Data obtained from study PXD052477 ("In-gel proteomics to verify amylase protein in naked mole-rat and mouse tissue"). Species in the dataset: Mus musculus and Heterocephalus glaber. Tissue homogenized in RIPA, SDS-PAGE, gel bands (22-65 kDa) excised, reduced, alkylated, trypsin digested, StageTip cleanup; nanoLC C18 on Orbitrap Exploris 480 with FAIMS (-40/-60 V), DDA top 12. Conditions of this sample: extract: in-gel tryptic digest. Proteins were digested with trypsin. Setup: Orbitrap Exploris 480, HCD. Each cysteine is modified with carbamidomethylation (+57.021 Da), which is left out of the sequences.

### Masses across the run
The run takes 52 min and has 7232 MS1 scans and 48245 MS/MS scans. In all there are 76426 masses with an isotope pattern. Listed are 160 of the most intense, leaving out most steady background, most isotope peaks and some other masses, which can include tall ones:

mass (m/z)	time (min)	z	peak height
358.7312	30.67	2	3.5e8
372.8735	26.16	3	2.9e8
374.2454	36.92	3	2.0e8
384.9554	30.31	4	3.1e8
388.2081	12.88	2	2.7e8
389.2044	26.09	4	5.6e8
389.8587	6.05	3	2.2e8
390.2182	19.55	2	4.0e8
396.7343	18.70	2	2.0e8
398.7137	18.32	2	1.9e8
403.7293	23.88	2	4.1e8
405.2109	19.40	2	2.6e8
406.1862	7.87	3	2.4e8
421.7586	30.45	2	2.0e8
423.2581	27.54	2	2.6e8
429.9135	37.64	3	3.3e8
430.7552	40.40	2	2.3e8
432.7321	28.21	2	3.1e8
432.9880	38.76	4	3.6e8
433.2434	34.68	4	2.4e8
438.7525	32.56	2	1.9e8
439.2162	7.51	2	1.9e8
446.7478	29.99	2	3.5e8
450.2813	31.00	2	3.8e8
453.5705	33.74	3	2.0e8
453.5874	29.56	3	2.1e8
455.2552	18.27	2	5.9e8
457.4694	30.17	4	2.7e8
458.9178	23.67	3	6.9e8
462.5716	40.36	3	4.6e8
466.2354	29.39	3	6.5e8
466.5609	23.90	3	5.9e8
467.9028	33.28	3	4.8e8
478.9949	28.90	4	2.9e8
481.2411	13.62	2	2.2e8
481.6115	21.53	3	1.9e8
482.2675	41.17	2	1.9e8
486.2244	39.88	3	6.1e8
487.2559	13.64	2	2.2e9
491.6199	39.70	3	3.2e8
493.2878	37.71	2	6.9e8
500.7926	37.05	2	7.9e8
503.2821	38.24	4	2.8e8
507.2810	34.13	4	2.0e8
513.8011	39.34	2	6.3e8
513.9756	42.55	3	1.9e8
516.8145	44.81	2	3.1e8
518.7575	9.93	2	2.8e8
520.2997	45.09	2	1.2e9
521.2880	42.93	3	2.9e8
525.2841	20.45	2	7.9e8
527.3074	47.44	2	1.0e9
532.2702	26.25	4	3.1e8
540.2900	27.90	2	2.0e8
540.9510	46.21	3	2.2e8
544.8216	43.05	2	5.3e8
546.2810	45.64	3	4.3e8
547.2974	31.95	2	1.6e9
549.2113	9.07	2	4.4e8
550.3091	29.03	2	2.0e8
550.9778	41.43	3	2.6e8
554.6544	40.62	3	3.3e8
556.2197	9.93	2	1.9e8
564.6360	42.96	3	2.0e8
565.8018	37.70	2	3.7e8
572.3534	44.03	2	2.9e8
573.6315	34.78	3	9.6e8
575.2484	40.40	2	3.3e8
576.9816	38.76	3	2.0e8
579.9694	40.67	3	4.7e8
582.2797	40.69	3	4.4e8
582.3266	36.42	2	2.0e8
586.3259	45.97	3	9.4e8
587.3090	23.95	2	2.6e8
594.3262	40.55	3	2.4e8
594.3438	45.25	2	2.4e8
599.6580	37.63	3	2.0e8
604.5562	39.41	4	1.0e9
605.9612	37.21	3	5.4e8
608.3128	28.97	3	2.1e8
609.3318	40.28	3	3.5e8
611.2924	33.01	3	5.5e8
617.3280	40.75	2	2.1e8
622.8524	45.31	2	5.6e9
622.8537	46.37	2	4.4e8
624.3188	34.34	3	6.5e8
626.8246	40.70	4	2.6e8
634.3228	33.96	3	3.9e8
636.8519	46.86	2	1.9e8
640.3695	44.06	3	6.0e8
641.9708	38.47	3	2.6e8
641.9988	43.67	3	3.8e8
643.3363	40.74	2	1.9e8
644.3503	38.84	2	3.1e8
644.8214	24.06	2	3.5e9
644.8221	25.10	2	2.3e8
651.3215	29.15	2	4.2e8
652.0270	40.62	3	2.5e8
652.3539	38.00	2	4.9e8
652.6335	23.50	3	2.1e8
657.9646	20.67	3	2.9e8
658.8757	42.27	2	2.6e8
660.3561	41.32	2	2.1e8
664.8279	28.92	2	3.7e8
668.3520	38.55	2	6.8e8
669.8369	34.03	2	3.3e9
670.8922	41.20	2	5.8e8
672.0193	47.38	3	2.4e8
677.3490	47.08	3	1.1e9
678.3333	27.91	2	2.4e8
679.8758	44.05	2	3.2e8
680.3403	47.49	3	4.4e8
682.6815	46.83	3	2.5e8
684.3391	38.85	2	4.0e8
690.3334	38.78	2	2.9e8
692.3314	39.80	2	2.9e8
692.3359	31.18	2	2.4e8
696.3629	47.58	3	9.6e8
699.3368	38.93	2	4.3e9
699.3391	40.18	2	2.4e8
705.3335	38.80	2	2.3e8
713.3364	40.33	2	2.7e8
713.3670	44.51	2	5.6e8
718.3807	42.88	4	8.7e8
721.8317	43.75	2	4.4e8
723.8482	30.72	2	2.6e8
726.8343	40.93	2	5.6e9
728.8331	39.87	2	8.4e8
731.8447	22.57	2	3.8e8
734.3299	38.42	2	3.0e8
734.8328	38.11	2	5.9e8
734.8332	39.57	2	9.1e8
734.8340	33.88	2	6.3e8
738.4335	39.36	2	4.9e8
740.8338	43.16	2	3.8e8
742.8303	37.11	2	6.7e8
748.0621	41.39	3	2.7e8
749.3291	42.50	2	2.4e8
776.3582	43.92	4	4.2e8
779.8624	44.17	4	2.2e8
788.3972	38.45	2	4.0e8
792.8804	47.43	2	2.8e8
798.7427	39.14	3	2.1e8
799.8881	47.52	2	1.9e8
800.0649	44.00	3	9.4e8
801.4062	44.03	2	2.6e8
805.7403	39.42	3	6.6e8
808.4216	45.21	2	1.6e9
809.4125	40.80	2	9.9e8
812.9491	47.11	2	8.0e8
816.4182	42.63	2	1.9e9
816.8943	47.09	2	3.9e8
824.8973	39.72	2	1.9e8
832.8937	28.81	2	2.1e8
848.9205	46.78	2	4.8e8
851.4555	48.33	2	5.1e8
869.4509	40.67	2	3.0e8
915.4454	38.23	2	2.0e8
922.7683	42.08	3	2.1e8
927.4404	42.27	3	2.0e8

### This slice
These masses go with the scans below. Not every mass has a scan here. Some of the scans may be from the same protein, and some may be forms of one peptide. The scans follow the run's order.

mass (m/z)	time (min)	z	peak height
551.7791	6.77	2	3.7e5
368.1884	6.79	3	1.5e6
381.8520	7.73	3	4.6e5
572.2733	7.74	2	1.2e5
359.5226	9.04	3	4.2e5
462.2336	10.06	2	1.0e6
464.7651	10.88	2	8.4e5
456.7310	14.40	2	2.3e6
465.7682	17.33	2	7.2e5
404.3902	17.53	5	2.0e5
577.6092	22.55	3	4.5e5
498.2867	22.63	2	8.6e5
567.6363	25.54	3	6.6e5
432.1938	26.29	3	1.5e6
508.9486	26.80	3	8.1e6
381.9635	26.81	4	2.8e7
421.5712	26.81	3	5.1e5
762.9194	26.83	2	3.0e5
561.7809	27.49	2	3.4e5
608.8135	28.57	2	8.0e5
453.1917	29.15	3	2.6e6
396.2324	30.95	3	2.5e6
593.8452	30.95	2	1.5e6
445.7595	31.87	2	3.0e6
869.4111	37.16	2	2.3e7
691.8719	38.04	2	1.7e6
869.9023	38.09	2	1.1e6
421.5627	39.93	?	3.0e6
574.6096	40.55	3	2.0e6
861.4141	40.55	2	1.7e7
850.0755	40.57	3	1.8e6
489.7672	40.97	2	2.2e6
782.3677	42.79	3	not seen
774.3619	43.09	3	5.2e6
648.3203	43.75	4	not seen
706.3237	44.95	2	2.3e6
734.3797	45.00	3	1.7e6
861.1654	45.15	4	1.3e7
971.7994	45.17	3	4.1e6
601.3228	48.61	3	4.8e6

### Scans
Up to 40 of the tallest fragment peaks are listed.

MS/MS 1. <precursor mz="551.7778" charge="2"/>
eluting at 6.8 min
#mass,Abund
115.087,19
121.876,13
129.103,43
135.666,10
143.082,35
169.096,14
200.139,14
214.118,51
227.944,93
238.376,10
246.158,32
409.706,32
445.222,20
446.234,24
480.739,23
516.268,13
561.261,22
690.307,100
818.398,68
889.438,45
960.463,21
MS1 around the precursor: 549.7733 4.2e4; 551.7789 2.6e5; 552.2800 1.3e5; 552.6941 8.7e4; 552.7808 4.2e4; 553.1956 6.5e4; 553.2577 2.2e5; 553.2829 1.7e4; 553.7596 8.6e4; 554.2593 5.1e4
Fragment ions: y2 +AR (246.158), y4 +AE (446.234), y5 +D (561.261), y6 +E (690.307), y7 +K (818.398), y7²⁺ (409.706), y8 +A (889.438), y8²⁺ (445.222), y9 +A (960.463), y9²⁺ (480.739), y10²⁺ +A (516.268), b2 +AA (143.082), b3 +A (214.118), a2 (115.087), int. AK (200.139)
What it could be:
1) AAAAKEDAEAR: 0.99
From: Hepatoma-derived growth factor isoform X1 (Hdgf, A0AAX6S8T0, Heterocephalus glaber)

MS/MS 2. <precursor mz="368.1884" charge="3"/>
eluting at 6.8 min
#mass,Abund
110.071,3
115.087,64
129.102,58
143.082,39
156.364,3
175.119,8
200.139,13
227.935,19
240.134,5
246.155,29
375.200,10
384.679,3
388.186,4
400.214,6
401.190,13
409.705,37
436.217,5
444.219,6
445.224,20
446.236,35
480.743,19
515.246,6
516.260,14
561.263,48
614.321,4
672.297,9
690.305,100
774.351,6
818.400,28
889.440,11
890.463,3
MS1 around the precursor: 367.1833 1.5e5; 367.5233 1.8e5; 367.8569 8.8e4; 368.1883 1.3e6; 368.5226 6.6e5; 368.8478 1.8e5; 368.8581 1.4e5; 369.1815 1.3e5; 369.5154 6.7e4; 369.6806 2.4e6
The same neutral mass as scan 1, in a different charge state and at about the same time. Shared peaks include scan 1's y5, y6, y7, y7²⁺, y8, y8²⁺, y9²⁺ and y10²⁺.
Fragment ions: y1 +R (175.119), y2 +A (246.155), y3 +E (375.200), y4 +A (446.236), y5 +D (561.263), y6 +E (690.305), y7 +K (818.400), y7²⁺ (409.705), y8 +A (889.440), y8²⁺ (445.224), y9²⁺ +A (480.743), y10²⁺ +A (516.260), b2 +AA (143.082), y6-H2O (672.297), y7-NH3²⁺ (401.190), y8-H2O²⁺ (436.217), a2 (115.087), int. AK (200.139)
What it could be:
1) AAAAKEDAEAR: 0.99
From: Hepatoma-derived growth factor isoform X1 (Hdgf, A0AAX6S8T0, Heterocephalus glaber)

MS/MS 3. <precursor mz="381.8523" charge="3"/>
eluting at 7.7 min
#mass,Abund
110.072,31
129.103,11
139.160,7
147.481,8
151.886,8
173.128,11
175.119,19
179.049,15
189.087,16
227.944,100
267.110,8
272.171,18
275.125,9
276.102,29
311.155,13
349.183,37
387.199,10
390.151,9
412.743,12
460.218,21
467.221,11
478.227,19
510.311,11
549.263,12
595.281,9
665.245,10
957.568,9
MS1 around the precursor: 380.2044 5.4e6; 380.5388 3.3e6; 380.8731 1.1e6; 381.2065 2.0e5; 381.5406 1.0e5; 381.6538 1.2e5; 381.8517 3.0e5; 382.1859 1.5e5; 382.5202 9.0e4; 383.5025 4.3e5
Fragment ions: y1 +R (175.119), y3 +SS (349.183), y4 +E (478.227), y5 +A (549.263), b4 (467.221), b5 +Q (595.281), y4-H2O (460.218), a2 (173.128), imm(H) (110.072)
What it could be:
1) SIHEQAESSR: 0.95
From: Protein ZNF365 (GW7_02515, G5C602, Heterocephalus glaber)

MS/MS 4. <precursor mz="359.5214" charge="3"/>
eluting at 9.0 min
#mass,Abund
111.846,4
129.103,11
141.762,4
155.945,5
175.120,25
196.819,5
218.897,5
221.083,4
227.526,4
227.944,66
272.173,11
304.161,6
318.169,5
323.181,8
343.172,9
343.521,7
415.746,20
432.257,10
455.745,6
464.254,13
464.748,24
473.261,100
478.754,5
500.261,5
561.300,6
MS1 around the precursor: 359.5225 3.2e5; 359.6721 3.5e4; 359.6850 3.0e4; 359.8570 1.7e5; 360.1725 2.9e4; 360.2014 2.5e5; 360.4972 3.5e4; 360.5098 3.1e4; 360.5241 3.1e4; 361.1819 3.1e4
Fragment ions: y1 +R (175.120), y2 +E (304.161), y3 +K (432.257), y4 +E (561.300), y6²⁺ +RI (415.746), y7²⁺ +D (473.261), y7-H2O²⁺ (464.254), y7-NH3²⁺ (464.748)
What it could be:
1) MDRIEKER: 0.99
From: RILP-like protein 1 (Rilpl1, Q9JJC6, Mus musculus)

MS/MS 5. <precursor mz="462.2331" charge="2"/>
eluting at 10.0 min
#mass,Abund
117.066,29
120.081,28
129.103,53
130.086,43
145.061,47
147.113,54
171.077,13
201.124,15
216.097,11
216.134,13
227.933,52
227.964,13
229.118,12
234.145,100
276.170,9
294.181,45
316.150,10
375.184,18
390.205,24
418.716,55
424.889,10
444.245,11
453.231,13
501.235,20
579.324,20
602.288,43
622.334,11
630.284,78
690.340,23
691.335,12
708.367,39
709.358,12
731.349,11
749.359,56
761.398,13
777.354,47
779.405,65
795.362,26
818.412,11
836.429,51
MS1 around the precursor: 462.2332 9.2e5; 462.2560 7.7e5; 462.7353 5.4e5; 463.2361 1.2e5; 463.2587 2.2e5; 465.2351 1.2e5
Fragment ions: y1 +K (147.113), y2 +F (294.181), y4 +RE (579.324), y5 +E (708.367), y6 +A (779.405), y6²⁺ (390.205), y7 +G (836.429), y7²⁺ (418.716), b2 +SG (145.061), b3 +A (216.097), b6 +ERE (630.284), b7 +F (777.354), y1-H2O (129.103), y1-NH3 (130.086), y2-H2O (276.170), y5-NH3 (691.335), y6-H2O (761.398), y7-H2O (818.412), a2 (117.066), a6 (602.288), a7 (749.359), p-H2O²⁺ (453.231), imm(F) (120.081)
What it could be:
1) SGAEREFK: 0.99
From: ADP/ATP translocase (SLC25A6, A0A0P6JGD2, Heterocephalus glaber)

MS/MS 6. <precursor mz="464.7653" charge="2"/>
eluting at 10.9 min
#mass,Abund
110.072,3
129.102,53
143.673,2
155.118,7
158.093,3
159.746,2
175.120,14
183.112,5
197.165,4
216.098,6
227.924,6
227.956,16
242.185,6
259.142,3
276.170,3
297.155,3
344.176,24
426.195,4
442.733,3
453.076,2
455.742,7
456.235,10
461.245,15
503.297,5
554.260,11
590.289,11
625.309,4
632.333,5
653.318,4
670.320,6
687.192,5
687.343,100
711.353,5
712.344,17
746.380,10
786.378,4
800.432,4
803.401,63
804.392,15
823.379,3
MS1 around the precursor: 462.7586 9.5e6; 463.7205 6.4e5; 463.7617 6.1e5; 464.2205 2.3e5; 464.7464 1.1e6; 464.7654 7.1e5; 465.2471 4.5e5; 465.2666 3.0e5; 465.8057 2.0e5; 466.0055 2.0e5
Fragment ions: y1 +R (175.120), y4 +ATN (461.245), y5 +E (590.289), y6 +P (687.343), y6²⁺ (344.176), y7 +I (800.432), b2 +KI (242.185), y1-NH3 (158.093), y6-NH3 (670.320)
What it could be:
1) KIPEATNR: 0.99
From: Antithrombin-III (Serpinc1, A0AAX6PKN1, Heterocephalus glaber)

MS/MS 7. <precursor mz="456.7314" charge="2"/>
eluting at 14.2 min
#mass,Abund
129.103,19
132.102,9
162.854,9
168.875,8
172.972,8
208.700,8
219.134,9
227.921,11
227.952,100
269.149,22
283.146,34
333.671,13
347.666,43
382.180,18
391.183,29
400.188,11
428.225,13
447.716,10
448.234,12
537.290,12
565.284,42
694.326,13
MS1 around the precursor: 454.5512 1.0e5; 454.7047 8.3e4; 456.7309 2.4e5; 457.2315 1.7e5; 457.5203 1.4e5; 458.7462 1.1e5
Fragment ions: y1 +L (132.102), y2 +S (219.134), b4 (428.225), b5 +H (565.284), b5²⁺ (283.146), b6 +E (694.326), b6²⁺ (347.666), b7²⁺ +S (391.183), b7-H2O²⁺ (382.180), a2 (129.103), a5 (537.290)
What it could be:
1) GVRDHESL: 0.98
From: Hepatoma-derived growth factor isoform X1 (Hdgf, A0AAX6S8T0, Heterocephalus glaber)

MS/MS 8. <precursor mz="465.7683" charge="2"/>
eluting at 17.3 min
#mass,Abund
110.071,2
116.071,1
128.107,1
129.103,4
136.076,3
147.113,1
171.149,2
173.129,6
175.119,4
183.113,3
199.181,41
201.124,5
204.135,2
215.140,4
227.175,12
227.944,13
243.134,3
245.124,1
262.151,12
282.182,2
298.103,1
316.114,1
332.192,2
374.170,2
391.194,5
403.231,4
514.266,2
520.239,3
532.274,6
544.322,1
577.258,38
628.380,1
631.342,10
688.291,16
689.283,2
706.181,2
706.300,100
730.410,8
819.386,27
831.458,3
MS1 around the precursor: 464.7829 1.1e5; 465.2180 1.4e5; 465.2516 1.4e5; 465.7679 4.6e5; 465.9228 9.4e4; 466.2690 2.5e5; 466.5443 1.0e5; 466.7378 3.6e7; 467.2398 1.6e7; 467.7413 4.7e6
Fragment ions: y1 +K (147.113), y2 +G (204.135), y3 +Q (332.192), y4 +A (403.231), y5 +E (532.274), y6 +V (631.342), y7 +V (730.410), y8 +T (831.458), b2 +VT (201.124), y1-H2O (129.103), y5-H2O (514.266), b2-H2O (183.113), b3-H2O (282.182), a2 (173.129)
What it could be:
1) VTVVEAQGK: 0.90
From: RILP-like protein 1 (Rilpl1, Q9JJC6, Mus musculus)

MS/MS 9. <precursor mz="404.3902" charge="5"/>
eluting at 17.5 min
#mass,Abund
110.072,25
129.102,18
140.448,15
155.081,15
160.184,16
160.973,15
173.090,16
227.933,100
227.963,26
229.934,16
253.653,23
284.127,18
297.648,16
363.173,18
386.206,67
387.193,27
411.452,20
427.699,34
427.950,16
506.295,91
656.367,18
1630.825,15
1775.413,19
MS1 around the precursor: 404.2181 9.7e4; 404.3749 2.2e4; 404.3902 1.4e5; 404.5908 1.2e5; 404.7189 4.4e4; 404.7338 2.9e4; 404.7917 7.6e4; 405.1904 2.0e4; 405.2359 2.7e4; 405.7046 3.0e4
Fragment ions: no assignments
What it could be: no peptide assigned

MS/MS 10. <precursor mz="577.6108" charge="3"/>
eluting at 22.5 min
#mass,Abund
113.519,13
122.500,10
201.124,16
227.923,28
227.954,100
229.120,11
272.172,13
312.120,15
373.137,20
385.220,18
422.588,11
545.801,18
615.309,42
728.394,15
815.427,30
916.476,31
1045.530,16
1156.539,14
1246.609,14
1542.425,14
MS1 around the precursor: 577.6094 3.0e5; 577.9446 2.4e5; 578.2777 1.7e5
Fragment ions: y3 +THK (385.220), y5 +TE (615.309), y6 +L (728.394), y7 +S (815.427), y8 +T (916.476), y9 +E (1045.530), b2 +ID (229.120), y10-H2O (1156.539), a2 (201.124), int. DQE (373.137)
What it could be:
1) IDQEAEETSLTETHK: 0.99
From: Formin-2 (Fmn2, A0AAX6TJ17, Heterocephalus glaber)

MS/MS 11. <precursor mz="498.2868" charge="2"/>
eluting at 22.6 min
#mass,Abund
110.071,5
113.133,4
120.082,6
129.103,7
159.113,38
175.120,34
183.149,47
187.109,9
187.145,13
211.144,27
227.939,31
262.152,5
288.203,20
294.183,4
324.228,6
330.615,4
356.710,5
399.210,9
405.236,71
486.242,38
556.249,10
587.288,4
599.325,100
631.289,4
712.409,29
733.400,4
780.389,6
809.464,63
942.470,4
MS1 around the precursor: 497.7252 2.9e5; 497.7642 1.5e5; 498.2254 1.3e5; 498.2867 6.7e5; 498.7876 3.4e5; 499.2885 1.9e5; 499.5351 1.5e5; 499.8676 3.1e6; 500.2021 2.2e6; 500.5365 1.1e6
Fragment ions: y1 +R (175.120), y2 +S (262.152), y3 +H (399.210), y4 +S (486.242), y5 +I (599.325), y6 +I (712.409), y6²⁺ (356.710), y7 +P (809.464), y7²⁺ (405.236), b2 +SV (187.109), a2 (159.113), int. PI-CO (183.149), int. PI (211.144), int. PII (324.228), imm(H) (110.071)
What it could be:
1) SVPIISHSR: 0.99
From: Ephexin-1 (Ngef, Q8CHT1, Mus musculus)

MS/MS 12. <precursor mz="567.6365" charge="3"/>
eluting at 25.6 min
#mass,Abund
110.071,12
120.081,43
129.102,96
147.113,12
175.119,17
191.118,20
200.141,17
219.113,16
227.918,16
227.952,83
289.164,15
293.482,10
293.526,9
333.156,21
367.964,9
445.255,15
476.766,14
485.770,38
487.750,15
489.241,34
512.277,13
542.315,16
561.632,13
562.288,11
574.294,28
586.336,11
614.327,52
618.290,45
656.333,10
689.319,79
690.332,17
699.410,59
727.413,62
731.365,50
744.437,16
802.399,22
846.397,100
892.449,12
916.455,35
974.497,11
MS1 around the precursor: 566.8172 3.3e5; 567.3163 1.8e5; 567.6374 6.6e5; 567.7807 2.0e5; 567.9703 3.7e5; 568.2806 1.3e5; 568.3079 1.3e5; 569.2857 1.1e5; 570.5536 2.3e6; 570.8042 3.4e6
Fragment ions: y1 +R (175.119), y2 +N (289.164), y4 +AE (489.241), y5 +E (618.290), y6 +L (731.365), y7 +D (846.397), y8 +K (974.497), y8²⁺ (487.750), b5 (614.327), b6 +L (727.413), b8²⁺ +KD (485.770), b9²⁺ +L (542.315), b3-H2O²⁺ (191.118), b8-H2O²⁺ (476.766), a5 (586.336), p-H2O³⁺ (561.632)
What it could be:
1) LRESQLKDLEAENR: 0.99
From: RUN domain-containing protein 3A (Rundc3a, O08576, Mus musculus)

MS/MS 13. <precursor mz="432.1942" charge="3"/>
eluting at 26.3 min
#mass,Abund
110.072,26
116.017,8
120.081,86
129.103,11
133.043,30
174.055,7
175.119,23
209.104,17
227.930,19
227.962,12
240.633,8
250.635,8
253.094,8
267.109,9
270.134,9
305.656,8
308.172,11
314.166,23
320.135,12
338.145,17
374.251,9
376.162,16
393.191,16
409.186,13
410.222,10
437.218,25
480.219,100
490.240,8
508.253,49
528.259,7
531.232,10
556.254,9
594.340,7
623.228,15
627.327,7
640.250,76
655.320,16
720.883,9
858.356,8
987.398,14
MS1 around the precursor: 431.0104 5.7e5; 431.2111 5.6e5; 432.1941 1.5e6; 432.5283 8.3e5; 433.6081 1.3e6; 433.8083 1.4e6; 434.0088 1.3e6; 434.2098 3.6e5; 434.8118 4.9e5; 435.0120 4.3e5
Fragment ions: no assignments
What it could be: unassigned

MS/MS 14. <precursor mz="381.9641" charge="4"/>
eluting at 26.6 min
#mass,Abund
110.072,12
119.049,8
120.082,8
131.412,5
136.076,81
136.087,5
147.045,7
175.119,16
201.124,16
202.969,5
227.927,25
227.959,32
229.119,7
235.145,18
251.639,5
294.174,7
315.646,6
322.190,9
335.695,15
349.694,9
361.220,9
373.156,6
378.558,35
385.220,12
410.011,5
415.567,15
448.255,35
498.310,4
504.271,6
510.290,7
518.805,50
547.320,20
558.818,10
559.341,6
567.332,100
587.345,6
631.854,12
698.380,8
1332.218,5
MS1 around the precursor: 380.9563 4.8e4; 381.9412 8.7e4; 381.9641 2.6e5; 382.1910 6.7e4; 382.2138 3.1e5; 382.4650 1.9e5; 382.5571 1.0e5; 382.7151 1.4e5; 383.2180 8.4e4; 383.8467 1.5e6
Fragment ions: y1 +R (175.119), y3 +SV (361.220), y4 +S (448.255), y5 +V (547.320), y9²⁺ (518.805), y10²⁺ +P (567.332), y10³⁺ (378.558), y11²⁺ +E (631.854), y9-NH3²⁺ (510.290), y10-NH3²⁺ (558.818), a2 (235.145), int. VE-CO (201.124), int. VE (229.119), int. PPRVH (587.345), imm(H) (110.072), imm(Y) (136.076)
What it could be:
1) YVEPPRVHVSSVR: 0.99
From: Neurofilament light polypeptide (Nefl, G5BYB0, Heterocephalus glaber)

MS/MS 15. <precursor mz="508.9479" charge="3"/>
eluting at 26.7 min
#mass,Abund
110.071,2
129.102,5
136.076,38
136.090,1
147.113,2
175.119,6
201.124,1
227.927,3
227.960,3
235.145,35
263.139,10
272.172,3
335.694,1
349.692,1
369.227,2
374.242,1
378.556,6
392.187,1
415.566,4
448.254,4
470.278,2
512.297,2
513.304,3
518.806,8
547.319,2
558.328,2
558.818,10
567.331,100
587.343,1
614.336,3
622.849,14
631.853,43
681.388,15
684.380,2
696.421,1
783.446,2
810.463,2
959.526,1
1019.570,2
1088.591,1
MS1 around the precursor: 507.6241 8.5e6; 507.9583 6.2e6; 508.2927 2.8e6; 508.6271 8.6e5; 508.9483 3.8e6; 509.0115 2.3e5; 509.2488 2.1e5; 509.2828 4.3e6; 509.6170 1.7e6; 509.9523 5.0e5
The same neutral mass as scan 14, at another charge and at about the same time. Recurring here: scan 14's y1, y4, y5, y9²⁺, y10²⁺, y10³⁺ and y11²⁺.
Fragment ions: y1 +R (175.119), y4 +SSV (448.254), y5 +V (547.319), y6 +H (684.380), y7 +V (783.446), y8²⁺ +R (470.278), y9²⁺ +P (518.806), y10²⁺ +P (567.331), y10³⁺ (378.556), y11²⁺ +E (631.853), y12²⁺ +V (681.388), b2 +YV (263.139), b3 +E (392.187), y9-NH3 (1019.570), y10-H2O²⁺ (558.328), y10-NH3²⁺ (558.818), y11-H2O²⁺ (622.849), a2 (235.145), int. PPRVH (587.343), imm(H) (110.071), imm(Y) (136.076)
What it could be:
1) YVEPPRVHVSSVR: 0.99
From: Neurofilament light polypeptide (Nefl, G5BYB0, Heterocephalus glaber)

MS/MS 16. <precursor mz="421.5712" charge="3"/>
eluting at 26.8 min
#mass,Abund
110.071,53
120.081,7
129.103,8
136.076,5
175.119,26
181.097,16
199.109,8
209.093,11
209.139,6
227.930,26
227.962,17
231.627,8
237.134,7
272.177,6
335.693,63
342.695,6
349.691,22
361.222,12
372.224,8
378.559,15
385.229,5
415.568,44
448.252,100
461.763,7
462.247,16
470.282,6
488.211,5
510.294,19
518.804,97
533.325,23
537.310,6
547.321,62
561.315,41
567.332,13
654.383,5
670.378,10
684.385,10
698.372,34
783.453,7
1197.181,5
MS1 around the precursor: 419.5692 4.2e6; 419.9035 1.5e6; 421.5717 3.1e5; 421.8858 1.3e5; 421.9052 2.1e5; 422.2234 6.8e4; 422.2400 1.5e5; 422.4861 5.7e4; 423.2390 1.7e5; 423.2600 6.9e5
Relative to scan 15, this peptide measures about 262.13 Da lighter. The two peak together, so the shorter may have broken off the longer in the ion source. Shared peaks include that scan's y4, y5, y6, y7, y8²⁺, y9²⁺, y10²⁺ and y10³⁺.
Fragment ions: y1 +R (175.119), y3 +SV (361.222), y4 +S (448.252), y5 +V (547.321), y6 +H (684.385), y6²⁺ (342.695), y7 +V (783.453), y8²⁺ +R (470.282), y9²⁺ +P (518.804), y10²⁺ +P (567.332), y10³⁺ (378.559), y8-NH3²⁺ (461.763), y9-NH3²⁺ (510.294), b2-H2O (209.093), b4-H2O (462.247), b4-H2O²⁺ (231.627), b5-H2O (561.315), b6-H2O (698.372), b6-H2O²⁺ (349.691), a2 (199.109), p-H2O³⁺ (415.568), int. VH-CO (209.139), int. VH (237.134), imm(H) (110.071)
What it could be:
1) EPPRVHVSSVR: 0.99
From: Neurofilament light polypeptide (Nefl, G5BYB0, Heterocephalus glaber)

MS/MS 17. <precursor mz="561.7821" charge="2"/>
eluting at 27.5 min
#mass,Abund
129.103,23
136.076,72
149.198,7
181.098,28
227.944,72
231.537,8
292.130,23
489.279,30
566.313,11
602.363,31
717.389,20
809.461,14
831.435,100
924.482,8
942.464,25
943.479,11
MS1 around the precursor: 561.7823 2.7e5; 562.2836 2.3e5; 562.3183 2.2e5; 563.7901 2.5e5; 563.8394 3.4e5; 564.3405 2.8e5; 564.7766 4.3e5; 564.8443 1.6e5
Fragment ions: y4 (489.279), y5 +L (602.363), y6 +D (717.389), y7 +N (831.435), b2 +YQ (292.130), y8-NH3 (942.464), imm(Y) (136.076)
What it could be:
1) YQNDLSNLR: 0.99
From: Opioid growth factor receptor-like protein 1 (Ogfrl1, Q8VE52, Mus musculus)

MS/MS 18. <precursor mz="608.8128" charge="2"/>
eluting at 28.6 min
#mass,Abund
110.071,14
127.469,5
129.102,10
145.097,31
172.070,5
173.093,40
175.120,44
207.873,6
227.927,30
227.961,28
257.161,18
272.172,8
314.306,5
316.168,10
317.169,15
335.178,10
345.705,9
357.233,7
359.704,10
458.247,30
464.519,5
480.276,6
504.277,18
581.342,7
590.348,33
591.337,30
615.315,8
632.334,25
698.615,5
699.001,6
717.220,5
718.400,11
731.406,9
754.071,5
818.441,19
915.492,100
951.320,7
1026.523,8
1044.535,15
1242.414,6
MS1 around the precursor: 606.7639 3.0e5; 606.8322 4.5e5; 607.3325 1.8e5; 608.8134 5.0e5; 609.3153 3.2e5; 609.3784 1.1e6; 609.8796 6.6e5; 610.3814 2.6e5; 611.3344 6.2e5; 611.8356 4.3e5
Fragment ions: y1 +R (175.120), y4 +SLE (504.277), y5 +Q (632.334), y6 +V (731.406), y7 +S (818.441), y8 +P (915.492), y8²⁺ (458.247), y9 +E (1044.535), b2 +TA (173.093), y5-NH3 (615.315), y9-H2O (1026.523), a2 (145.097)
What it could be:
1) TAEPSVQSLER: 0.99
From: Protein tweety homolog (Ttyh3, A0AAX6NZS5, Heterocephalus glaber)

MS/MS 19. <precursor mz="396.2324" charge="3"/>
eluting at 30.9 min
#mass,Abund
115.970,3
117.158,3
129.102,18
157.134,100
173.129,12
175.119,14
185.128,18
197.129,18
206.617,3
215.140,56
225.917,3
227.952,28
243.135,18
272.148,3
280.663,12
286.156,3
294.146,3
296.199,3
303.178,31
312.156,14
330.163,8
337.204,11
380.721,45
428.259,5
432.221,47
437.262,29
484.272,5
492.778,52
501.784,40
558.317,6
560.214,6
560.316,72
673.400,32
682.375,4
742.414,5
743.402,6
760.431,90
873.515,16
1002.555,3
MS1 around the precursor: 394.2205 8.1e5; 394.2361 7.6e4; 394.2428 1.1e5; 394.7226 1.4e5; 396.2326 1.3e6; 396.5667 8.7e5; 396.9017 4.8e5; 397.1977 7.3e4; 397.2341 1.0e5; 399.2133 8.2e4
Fragment ions: y1 +R (175.119), y2 +Q (303.178), y3 +E (432.221), y4 +K (560.316), y4²⁺ (280.663), y5 +L (673.400), y5²⁺ (337.204), y6 +S (760.431), y6²⁺ (380.721), y7 +L (873.515), y7²⁺ (437.262), y8 +E (1002.555), y8²⁺ (501.784), b2 +AI (185.128), y4-NH3²⁺ (272.148), y6-NH3 (743.402), y7-H2O²⁺ (428.259), y8-H2O²⁺ (492.778), a2 (157.134), int. IE-CO (215.140), int. IE (243.135)
What it could be:
1) AIELSLKEQR: 0.99
From: Signal transducing adapter molecule 1 (Stam, P70297, Mus musculus)

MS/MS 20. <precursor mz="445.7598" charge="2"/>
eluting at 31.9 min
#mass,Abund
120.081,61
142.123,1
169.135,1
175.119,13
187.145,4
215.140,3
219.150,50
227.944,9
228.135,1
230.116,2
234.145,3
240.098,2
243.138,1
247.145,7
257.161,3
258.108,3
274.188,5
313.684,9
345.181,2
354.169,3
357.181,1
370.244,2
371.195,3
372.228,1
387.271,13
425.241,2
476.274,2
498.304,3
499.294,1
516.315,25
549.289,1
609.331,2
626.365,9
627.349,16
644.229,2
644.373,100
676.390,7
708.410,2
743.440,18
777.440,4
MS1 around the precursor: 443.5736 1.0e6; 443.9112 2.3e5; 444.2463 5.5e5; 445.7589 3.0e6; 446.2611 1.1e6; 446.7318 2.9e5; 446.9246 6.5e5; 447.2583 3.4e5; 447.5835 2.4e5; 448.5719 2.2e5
Fragment ions: y1 +R (175.119), y2 +V (274.188), y3 +L (387.271), y4 +E (516.315), y5 +Q (644.373), y6 +V (743.440), y6²⁺ (372.228), b2 +FV (247.145), y2-NH3 (257.161), y3-NH3 (370.244), y4-H2O (498.304), y5-H2O (626.365), y5-NH3 (627.349), y5-H2O²⁺ (313.684), a2 (219.150), int. VQ (228.135), int. QE-CO (230.116), int. QE-H2O (240.098), int. QE (258.108), int. QEL (371.195), imm(F) (120.081)
What it could be:
1) FVQELVR: 0.99
From: non-specific serine/threonine protein kinase (Dapk3, A0AAX6RT90, Heterocephalus glaber)

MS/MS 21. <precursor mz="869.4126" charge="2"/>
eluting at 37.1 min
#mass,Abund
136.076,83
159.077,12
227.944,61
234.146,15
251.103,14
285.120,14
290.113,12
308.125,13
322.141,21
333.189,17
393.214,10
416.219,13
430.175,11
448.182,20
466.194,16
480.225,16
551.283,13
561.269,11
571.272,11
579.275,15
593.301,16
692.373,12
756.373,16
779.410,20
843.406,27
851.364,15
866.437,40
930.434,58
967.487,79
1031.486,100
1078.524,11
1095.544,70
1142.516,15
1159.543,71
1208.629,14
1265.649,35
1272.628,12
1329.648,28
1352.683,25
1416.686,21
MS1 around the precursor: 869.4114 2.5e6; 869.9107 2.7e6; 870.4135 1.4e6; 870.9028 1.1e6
Fragment ions: y3 +SAR (333.189), y4 +M[+15.9949] (480.225), y6 +YL (756.373), y7 +S (843.406), y8 +S (930.434), y9 +T (1031.486), y10 +Q (1159.543), y11 +L (1272.628), y12 +G (1329.648), y13 +S (1416.686), b2 +SA (159.077), b3 +Y (322.141), b5 +SG (466.194), b6 +L (579.275), y6-CH4SO (692.373), y7-CH4SO (779.410), y8-CH4SO (866.437), y9-CH4SO (967.487), y10-CH4SO (1095.544), y10-NH3 (1142.516), y10-H2O²⁺ (571.272), y11-CH4SO (1208.629), y12-CH4SO (1265.649), y13-CH4SO (1352.683), b5-H2O (448.182), b6-H2O (561.269), a6 (551.283), int. YS (251.103), int. YSG-H2O (290.113), int. YSG (308.125), imm(Y) (136.076)
What it could be:
1) SAYSGLQTSSYLM[+15.9949]SAR: 0.99
From: Neurofilament light polypeptide (Nefl, G5BYB0, Heterocephalus glaber)

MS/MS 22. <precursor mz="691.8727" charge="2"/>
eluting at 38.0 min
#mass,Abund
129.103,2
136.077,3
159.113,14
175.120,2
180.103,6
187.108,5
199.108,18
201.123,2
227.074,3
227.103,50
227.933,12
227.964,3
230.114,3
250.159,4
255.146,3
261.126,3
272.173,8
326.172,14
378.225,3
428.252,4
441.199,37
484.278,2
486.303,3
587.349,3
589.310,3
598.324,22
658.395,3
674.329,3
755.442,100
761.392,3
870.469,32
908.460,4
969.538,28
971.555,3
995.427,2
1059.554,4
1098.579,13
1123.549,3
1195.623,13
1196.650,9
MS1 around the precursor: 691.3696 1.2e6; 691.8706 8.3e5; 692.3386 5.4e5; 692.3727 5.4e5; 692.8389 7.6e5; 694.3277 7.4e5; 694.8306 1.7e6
Fragment ions: y1 +R (175.120), y2 +P (272.173), y4 +TI (486.303), y5 +T (587.349), y6 +A (658.395), y7 +P (755.442), y7²⁺ (378.225), y8 +D (870.469), y9 +V (969.538), y10 +E (1098.579), y11 +P (1195.623), y11²⁺ (598.324), b2 +SV (187.108), y2-NH3 (255.146), y11-H2O²⁺ (589.310), a2 (159.113), int. PE-CO (199.108), int. PE (227.103), int. VPE (326.172), int. PEVD (441.199), int. PATTI (484.278)
What it could be:
1) SVPEVDPATTIPR isolated at M+1: 0.99
From: TOM1-like protein 2 isoform X1 (Tom1l2, A0AAX6Q672, Heterocephalus glaber)

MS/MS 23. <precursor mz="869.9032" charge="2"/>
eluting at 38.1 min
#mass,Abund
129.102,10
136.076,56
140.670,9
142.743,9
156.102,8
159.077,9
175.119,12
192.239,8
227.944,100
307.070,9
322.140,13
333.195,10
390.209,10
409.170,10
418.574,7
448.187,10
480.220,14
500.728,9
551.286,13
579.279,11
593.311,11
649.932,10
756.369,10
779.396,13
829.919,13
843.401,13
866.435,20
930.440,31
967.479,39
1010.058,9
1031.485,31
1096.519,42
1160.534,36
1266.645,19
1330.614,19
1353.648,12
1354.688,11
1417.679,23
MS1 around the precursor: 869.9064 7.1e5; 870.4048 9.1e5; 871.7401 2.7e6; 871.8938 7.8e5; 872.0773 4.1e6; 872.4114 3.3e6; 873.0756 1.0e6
Compared with scan 21, this peptide measures about 0.98 Da heavier. Recurring here: that scan's b3, b6, y3, y4, y6, y7, y8 and y9. Moved by the same mass: scan 21's y10 to 1160.534, y12 to 1330.614, y13 to 1417.679.
Fragment ions: y1 +R (175.119), y3 +SA (333.195), y4 +M[+15.9949] (480.220), y5 +L (593.311), y6 +Y (756.369), y7 +S (843.401), y8 +S (930.440), y9 +T (1031.485), y10 +Q[+0.9840] (1160.534), y12 +GL (1330.614), y13 +S (1417.679), b2 +SA (159.077), b3 +Y (322.140), b4 +S (409.170), b6 +GL (579.279), y8-CH4SO (866.435), b5-H2O (448.187), a6 (551.286), imm(Y) (136.076)
What it could be:
1) SAYSGLQ[+0.9840]TSSYLM[+15.9949]SAR: 0.99
From: Neurofilament light polypeptide (Nefl, G5BYB0, Heterocephalus glaber)

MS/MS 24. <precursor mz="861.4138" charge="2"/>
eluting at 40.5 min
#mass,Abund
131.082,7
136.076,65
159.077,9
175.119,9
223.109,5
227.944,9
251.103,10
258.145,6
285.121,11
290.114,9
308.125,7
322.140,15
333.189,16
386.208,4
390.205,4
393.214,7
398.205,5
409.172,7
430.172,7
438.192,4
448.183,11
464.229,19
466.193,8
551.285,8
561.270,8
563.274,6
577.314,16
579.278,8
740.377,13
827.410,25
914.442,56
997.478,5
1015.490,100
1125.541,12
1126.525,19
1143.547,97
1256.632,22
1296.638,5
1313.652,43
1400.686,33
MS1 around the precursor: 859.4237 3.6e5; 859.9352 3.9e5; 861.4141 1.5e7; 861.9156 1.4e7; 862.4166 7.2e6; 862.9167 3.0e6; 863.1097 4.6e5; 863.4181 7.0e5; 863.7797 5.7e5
Compared with scan 21, this peptide measures about 16.00 Da lighter. The peaks in common include that scan's b2, b3, b5, b6 and y3. Moved by the same mass: that scan's y4 to 464.229, y6 to 740.377, y7 to 827.410, y8 to 914.442, y9 to 1015.490.
Fragment ions: y1 +R (175.119), y3 +SA (333.189), y4 +M (464.229), y5 +L (577.314), y6 +Y (740.377), y7 +S (827.410), y8 +S (914.442), y9 +T (1015.490), y10 +Q (1143.547), y11 +L (1256.632), y12 +G (1313.652), y13 +S (1400.686), b2 +SA (159.077), b3 +Y (322.140), b4 +S (409.172), b5 +G (466.193), b6 +L (579.278), y9-H2O (997.478), y10-H2O (1125.541), y10-NH3 (1126.525), y10-H2O²⁺ (563.274), y12-NH3 (1296.638), b5-H2O (448.183), b6-H2O (561.270), a2 (131.082), a6 (551.285), int. YS-CO (223.109), int. YS (251.103), int. SGL (258.145), int. YSG-H2O (290.114), int. YSG (308.125), imm(Y) (136.076)
What it could be:
1) SAYSGLQTSSYLMSAR: 0.99
From: Neurofilament light polypeptide (Nefl, G5BYB0, Heterocephalus glaber)

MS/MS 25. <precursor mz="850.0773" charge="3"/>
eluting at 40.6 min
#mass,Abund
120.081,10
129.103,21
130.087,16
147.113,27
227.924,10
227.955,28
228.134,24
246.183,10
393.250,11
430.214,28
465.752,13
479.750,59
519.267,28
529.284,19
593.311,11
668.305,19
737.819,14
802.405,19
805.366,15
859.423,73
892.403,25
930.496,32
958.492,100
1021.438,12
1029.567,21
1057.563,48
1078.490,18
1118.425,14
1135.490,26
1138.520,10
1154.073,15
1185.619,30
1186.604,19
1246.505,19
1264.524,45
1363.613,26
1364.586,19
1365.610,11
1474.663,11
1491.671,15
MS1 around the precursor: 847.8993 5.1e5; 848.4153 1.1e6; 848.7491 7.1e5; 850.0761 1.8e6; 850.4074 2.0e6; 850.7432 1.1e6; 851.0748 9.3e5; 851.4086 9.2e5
Fragment ions: y1 +K (147.113), y2 +V (246.183), y3 +F (393.250), y5 +CD (668.305), y6 +H (805.366), y7 +S (892.403), y8 +E (1021.438), y9 +N (1135.490), y10 +E (1264.524), y11 +V (1363.613), y12 +Q (1491.671), b4 (519.267), b6 +PW (802.405), b7 +G (859.423), b7²⁺ (430.214), b8 +V (958.492), b8²⁺ (479.750), b9 +V (1057.563), b9²⁺ (529.284), b10 +Q (1185.619), b10²⁺ (593.311), b18²⁺ (1078.490), y1-H2O (129.103), y1-NH3 (130.087), y10-H2O (1246.505), y12-NH3²⁺ (737.819), a8 (930.496), a9 (1029.567), int. VQ (228.134), imm(F) (120.081)
What it could be:
1) ARQYPWGVVQVENESHCDFVK: 0.99
From: Septin-11 isoform X1 (Sept11, A0AAX6T3P4, Heterocephalus glaber)

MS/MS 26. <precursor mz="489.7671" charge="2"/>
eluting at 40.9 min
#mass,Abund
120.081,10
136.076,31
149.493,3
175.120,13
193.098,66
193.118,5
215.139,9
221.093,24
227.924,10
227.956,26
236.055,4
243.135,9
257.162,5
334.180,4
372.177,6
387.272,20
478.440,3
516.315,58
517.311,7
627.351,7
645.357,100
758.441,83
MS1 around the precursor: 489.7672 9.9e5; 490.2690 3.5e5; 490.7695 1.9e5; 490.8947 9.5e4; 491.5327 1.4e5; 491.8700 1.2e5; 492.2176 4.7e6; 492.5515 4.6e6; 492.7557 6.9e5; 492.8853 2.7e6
Fragment ions: y1 +R (175.120), y3 +LV (387.272), y4 +E (516.315), y5 +E (645.357), y6 +L (758.441), b2 +GY (221.093), b3 +L (334.180), y2-NH3 (257.162), y5-H2O (627.351), a2 (193.098), int. LE-CO (215.139), int. LE (243.135), int. LEE (372.177), imm(Y) (136.076)
What it could be:
1) GYLEELVR: 0.99
From: RUN domain-containing protein 3A (Rundc3a, O08576, Mus musculus)

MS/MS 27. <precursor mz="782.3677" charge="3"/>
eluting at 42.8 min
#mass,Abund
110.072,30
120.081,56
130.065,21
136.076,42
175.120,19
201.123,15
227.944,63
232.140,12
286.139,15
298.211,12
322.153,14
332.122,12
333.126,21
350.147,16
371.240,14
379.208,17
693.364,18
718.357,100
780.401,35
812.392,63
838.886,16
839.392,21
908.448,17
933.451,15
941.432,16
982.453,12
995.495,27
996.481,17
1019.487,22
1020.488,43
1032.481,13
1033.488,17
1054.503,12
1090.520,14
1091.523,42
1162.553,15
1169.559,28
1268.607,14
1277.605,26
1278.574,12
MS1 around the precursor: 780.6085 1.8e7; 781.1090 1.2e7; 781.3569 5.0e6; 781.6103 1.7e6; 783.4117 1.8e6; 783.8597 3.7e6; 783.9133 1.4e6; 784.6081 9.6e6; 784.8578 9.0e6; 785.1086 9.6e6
Fragment ions: y1 +R (175.120), y2 +G (232.140), y3 +F (379.208), y6 +SQV (693.364), y7 +S (780.401), y8 +Q (908.448), y9 +S (995.495), b2 +LS (201.123), imm(F) (120.081), imm(Y) (136.076)
What it could be:
1) LSFTSM[+15.9949]GSITSGYSQSSQVFGR isolated at M+2: 0.80
2) LSFTSM[+15.9949]GSITSGYSQ[+0.9840]SSQVFGR isolated at M+1: 0.10
Either deamidation, or the instrument picked a heavier isotope.
From: Neurofilament light polypeptide (Nefl, G5BYB0, Heterocephalus glaber)

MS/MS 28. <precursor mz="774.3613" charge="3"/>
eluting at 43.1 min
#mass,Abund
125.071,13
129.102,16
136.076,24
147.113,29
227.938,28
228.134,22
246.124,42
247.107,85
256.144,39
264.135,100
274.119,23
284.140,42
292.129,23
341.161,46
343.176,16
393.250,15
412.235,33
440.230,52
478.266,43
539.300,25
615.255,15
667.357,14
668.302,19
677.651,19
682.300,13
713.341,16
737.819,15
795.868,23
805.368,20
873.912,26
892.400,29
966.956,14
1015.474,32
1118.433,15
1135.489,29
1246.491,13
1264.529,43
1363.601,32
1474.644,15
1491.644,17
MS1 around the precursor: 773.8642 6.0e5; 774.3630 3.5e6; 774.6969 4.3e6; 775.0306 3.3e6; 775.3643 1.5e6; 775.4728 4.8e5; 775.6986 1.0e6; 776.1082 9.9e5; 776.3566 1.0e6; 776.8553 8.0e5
Relative to scan 25, the neutral mass is about 227.15 Da lighter. Shared peaks include that scan's y3, y5, y6, y7, y9, y10, y11 and y12.
Fragment ions: y1 +K (147.113), y3 +FV (393.250), y5 +CD (668.302), y6 +H (805.368), y7 +S (892.400), y9 +NE (1135.489), y10 +E (1264.529), y11 +V (1363.601), y11²⁺ (682.300), y12 +Q (1491.644), y13²⁺ +V (795.868), y15²⁺ +GV (873.912), y16²⁺ +W (966.956), y17²⁺ +P (1015.474), b2 +QY (292.129), y1-H2O (129.102), y12-NH3 (1474.644), y12-NH3²⁺ (737.819), b2-H2O (274.119), b5-NH3 (615.255), b6-H2O (713.341), a2 (264.135), int. VQ (228.134), int. PW-CO (256.144), int. PW (284.140), int. PWG (341.161), int. WGV (343.176), int. PWGV (440.230), int. PWGVV (539.300), int. PWGVVQ (667.357), imm(Y) (136.076)
What it could be:
1) QYPWGVVQVENESHCDFVK: 0.99
From: Septin-11 isoform X1 (Sept11, A0AAX6T3P4, Heterocephalus glaber)

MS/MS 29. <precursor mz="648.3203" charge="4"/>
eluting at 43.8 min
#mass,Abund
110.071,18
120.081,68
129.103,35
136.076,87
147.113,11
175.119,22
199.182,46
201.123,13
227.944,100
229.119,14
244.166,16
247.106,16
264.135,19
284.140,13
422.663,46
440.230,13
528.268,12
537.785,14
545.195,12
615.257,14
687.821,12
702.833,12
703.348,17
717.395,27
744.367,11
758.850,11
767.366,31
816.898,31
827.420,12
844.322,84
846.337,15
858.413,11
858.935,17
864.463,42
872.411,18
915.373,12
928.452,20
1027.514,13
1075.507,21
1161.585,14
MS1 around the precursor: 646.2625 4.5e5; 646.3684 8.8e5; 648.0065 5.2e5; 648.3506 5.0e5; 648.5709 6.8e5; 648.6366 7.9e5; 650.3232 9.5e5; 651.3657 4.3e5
Fragment ions: y1 +R (175.119), y8²⁺ (537.785), y9 +S (1161.585), y11²⁺ +NE (702.833), y12²⁺ +E (767.366), y13²⁺ +V (816.898), y12-NH3²⁺ (758.850), y14-NH3²⁺ (872.411), b5-NH3 (615.257), a2 (264.135), int. PWGV (440.230), imm(H) (110.071), imm(F) (120.081), imm(Y) (136.076)
What it could be:
1) QYPWGVVQVENESHCDFVKLR: 0.90
From: Septin-11 isoform X1 (Sept11, A0AAX6T3P4, Heterocephalus glaber)

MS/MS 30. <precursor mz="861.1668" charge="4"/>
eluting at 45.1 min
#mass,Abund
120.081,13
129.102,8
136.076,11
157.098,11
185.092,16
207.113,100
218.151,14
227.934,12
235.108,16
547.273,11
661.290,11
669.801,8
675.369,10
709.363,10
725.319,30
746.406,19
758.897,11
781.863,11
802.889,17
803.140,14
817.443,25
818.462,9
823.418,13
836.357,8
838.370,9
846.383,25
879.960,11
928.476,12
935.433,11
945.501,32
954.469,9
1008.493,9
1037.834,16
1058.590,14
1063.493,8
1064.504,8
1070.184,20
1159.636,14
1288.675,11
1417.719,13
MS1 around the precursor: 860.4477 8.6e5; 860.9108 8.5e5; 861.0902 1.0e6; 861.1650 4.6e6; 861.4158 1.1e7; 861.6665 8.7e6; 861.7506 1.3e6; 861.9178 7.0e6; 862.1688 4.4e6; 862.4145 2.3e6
Fragment ions: y2 +AK (218.151), y5 +AEE (547.273), y6 +K (675.369), y7 +A (746.406), y8 +A (817.443), y9 +Q (945.501), y10 +I (1058.590), y11 +T (1159.636), y12 +E (1288.675), y13 +E (1417.719), y13²⁺ (709.363), y14²⁺ +V (758.897), y15²⁺ +E (823.418), y16²⁺ +I (879.960), b2 +SF (235.108), y1-H2O (129.102), y9-NH3 (928.476), a2 (207.113), int. PS-CO (157.098), int. PS (185.092), imm(F) (120.081), imm(Y) (136.076)
What it could be:
1) SFPSYYTSHVQEEQIEVEETIQAAKAEEAK: 0.99
From: Neurofilament light polypeptide (Nefl, G5BYB0, Heterocephalus glaber)

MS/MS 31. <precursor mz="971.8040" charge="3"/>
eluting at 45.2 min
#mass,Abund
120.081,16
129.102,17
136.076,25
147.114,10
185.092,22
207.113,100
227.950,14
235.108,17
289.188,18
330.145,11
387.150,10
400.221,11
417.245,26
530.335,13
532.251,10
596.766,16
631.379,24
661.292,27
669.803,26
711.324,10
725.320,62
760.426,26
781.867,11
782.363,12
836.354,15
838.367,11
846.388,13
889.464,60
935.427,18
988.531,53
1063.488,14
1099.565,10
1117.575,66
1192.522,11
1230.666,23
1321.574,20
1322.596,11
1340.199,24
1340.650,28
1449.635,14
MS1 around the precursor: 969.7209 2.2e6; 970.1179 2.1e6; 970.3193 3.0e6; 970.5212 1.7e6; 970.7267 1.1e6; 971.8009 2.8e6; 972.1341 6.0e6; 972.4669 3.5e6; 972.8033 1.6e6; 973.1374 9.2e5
Relative to scan 30, this peptide measures about 528.25 Da lighter. The peaks in common include scan 30's b2. Moved by the same mass: that scan's y8 to 289.188 (y3 here), y9 to 417.245 (y4 here), y10 to 530.335 (y5 here), y11 to 631.379 (y6 here), y12 to 760.426 (y7 here).
Fragment ions: y1 +K (147.114), y3 +AA (289.188), y4 +Q (417.245), y5 +I (530.335), y6 +T (631.379), y7 +E (760.426), y8 +E (889.464), y9 +V (988.531), y10 +E (1117.575), y11 +I (1230.666), b2 +SF (235.108), b20²⁺ (1192.522), y1-H2O (129.102), y4-NH3 (400.221), y10-H2O (1099.565), a2 (207.113), int. PS (185.092), int. QEE (387.150), imm(F) (120.081), imm(Y) (136.076)
What it could be:
1) SFPSYYTSHVQEEQIEVEETIQAAK: 0.90
From: Neurofilament light polypeptide (Nefl, G5BYB0, Heterocephalus glaber)

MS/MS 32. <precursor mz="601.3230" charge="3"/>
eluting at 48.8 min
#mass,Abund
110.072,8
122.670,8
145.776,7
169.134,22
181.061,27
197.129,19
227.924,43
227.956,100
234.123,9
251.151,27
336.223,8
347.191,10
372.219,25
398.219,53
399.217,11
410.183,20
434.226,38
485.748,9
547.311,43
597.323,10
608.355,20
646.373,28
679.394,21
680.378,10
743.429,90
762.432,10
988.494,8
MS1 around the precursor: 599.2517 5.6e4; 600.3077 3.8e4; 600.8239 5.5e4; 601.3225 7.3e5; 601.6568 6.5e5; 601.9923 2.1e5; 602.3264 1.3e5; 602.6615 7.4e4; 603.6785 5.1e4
Fragment ions: no assignments
What it could be: no confident match

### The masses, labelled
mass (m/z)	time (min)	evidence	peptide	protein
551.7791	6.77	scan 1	AAAAKEDAEAR	Hdgf
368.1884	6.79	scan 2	AAAAKEDAEAR	Hdgf
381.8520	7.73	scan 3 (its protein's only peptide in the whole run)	SIHEQAESSR	Protein ZNF365 (G5C602) (rests on one peptide)
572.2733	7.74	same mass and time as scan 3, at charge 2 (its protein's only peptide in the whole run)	SIHEQAESSR	Protein ZNF365 (G5C602) (rests on one peptide)
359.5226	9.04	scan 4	MDRIEKER	Rilpl1
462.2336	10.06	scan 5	SGAEREFK	SLC25A6
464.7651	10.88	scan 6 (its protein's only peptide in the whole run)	KIPEATNR	Serpinc1 (rests on one peptide)
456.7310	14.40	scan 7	GVRDHESL	Hdgf
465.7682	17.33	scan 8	VTVVEAQGK	Rilpl1
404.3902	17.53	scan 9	no label	-
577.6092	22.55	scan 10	IDQEAEETSLTETHK	Fmn2
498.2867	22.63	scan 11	SVPIISHSR	Ngef
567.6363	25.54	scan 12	LRESQLKDLEAENR	Rundc3a
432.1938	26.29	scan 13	no label	-
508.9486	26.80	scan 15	YVEPPRVHVSSVR	Nefl
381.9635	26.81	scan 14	YVEPPRVHVSSVR	Nefl
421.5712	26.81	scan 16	EPPRVHVSSVR	Nefl
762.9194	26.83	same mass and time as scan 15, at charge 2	YVEPPRVHVSSVR	Nefl
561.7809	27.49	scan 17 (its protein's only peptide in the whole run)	YQNDLSNLR	Ogfrl1 (rests on one peptide)
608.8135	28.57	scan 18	TAEPSVQSLER	Ttyh3
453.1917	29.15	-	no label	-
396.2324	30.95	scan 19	AIELSLKEQR	Stam
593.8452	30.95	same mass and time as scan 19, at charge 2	AIELSLKEQR	Stam
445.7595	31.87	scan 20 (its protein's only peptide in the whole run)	FVQELVR	Dapk3 (rests on one peptide)
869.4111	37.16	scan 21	SAYSGLQTSSYLM[+15.9949]SAR	Nefl
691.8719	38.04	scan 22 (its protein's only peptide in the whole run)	SVPEVDPATTIPR isolated at M+1	Tom1l2 (rests on one peptide)
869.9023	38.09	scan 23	SAYSGLQ[+0.9840]TSSYLM[+15.9949]SAR	Nefl
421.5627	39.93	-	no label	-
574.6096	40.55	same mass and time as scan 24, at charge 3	SAYSGLQTSSYLMSAR	Nefl
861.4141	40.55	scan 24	SAYSGLQTSSYLMSAR	Nefl
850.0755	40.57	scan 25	ARQYPWGVVQVENESHCDFVK	Sept11
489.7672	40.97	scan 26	GYLEELVR	Rundc3a
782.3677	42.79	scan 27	LSFTSM[+15.9949]GSITSGYSQSSQVFGR isolated at M+2 (uncertain)	Nefl
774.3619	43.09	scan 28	QYPWGVVQVENESHCDFVK	Sept11
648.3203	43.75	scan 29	QYPWGVVQVENESHCDFVKLR	Sept11
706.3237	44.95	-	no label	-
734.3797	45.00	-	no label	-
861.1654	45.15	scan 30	SFPSYYTSHVQEEQIEVEETIQAAKAEEAK	Nefl
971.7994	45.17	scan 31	SFPSYYTSHVQEEQIEVEETIQAAK	Nefl
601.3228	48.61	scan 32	no label	-

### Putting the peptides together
- Scans 1, 2 and 7: 2 peptides of Hepatoma-derived growth factor isoform X1 (Hdgf, A0AAX6S8T0, Heterocephalus glaber). These scans cover residues 281-299 of its 299 residues.
- Scans 4 and 8: 2 peptides of RILP-like protein 1 (Rilpl1, Q9JJC6, Mus musculus). These scans cover residues 92-99 and 212-220 of its 406 residues.
- Scans 12 and 26: 2 peptides of RUN domain-containing protein 3A (Rundc3a, O08576, Mus musculus). These scans cover residues 266-287 of its 446 residues.
- Scans 14, 15, 16, 21, 23, 24, 27, 30 and 31: 6 peptides of Neurofilament light polypeptide (Nefl, G5BYB0, Heterocephalus glaber). These scans cover residues 18-30 and 401-468 of its 539 residues.
- Scans 25, 28 and 29: 3 peptides of Septin-11 isoform X1 (Sept11, A0AAX6T3P4, Heterocephalus glaber). These scans cover residues 338-360 of its 518 residues.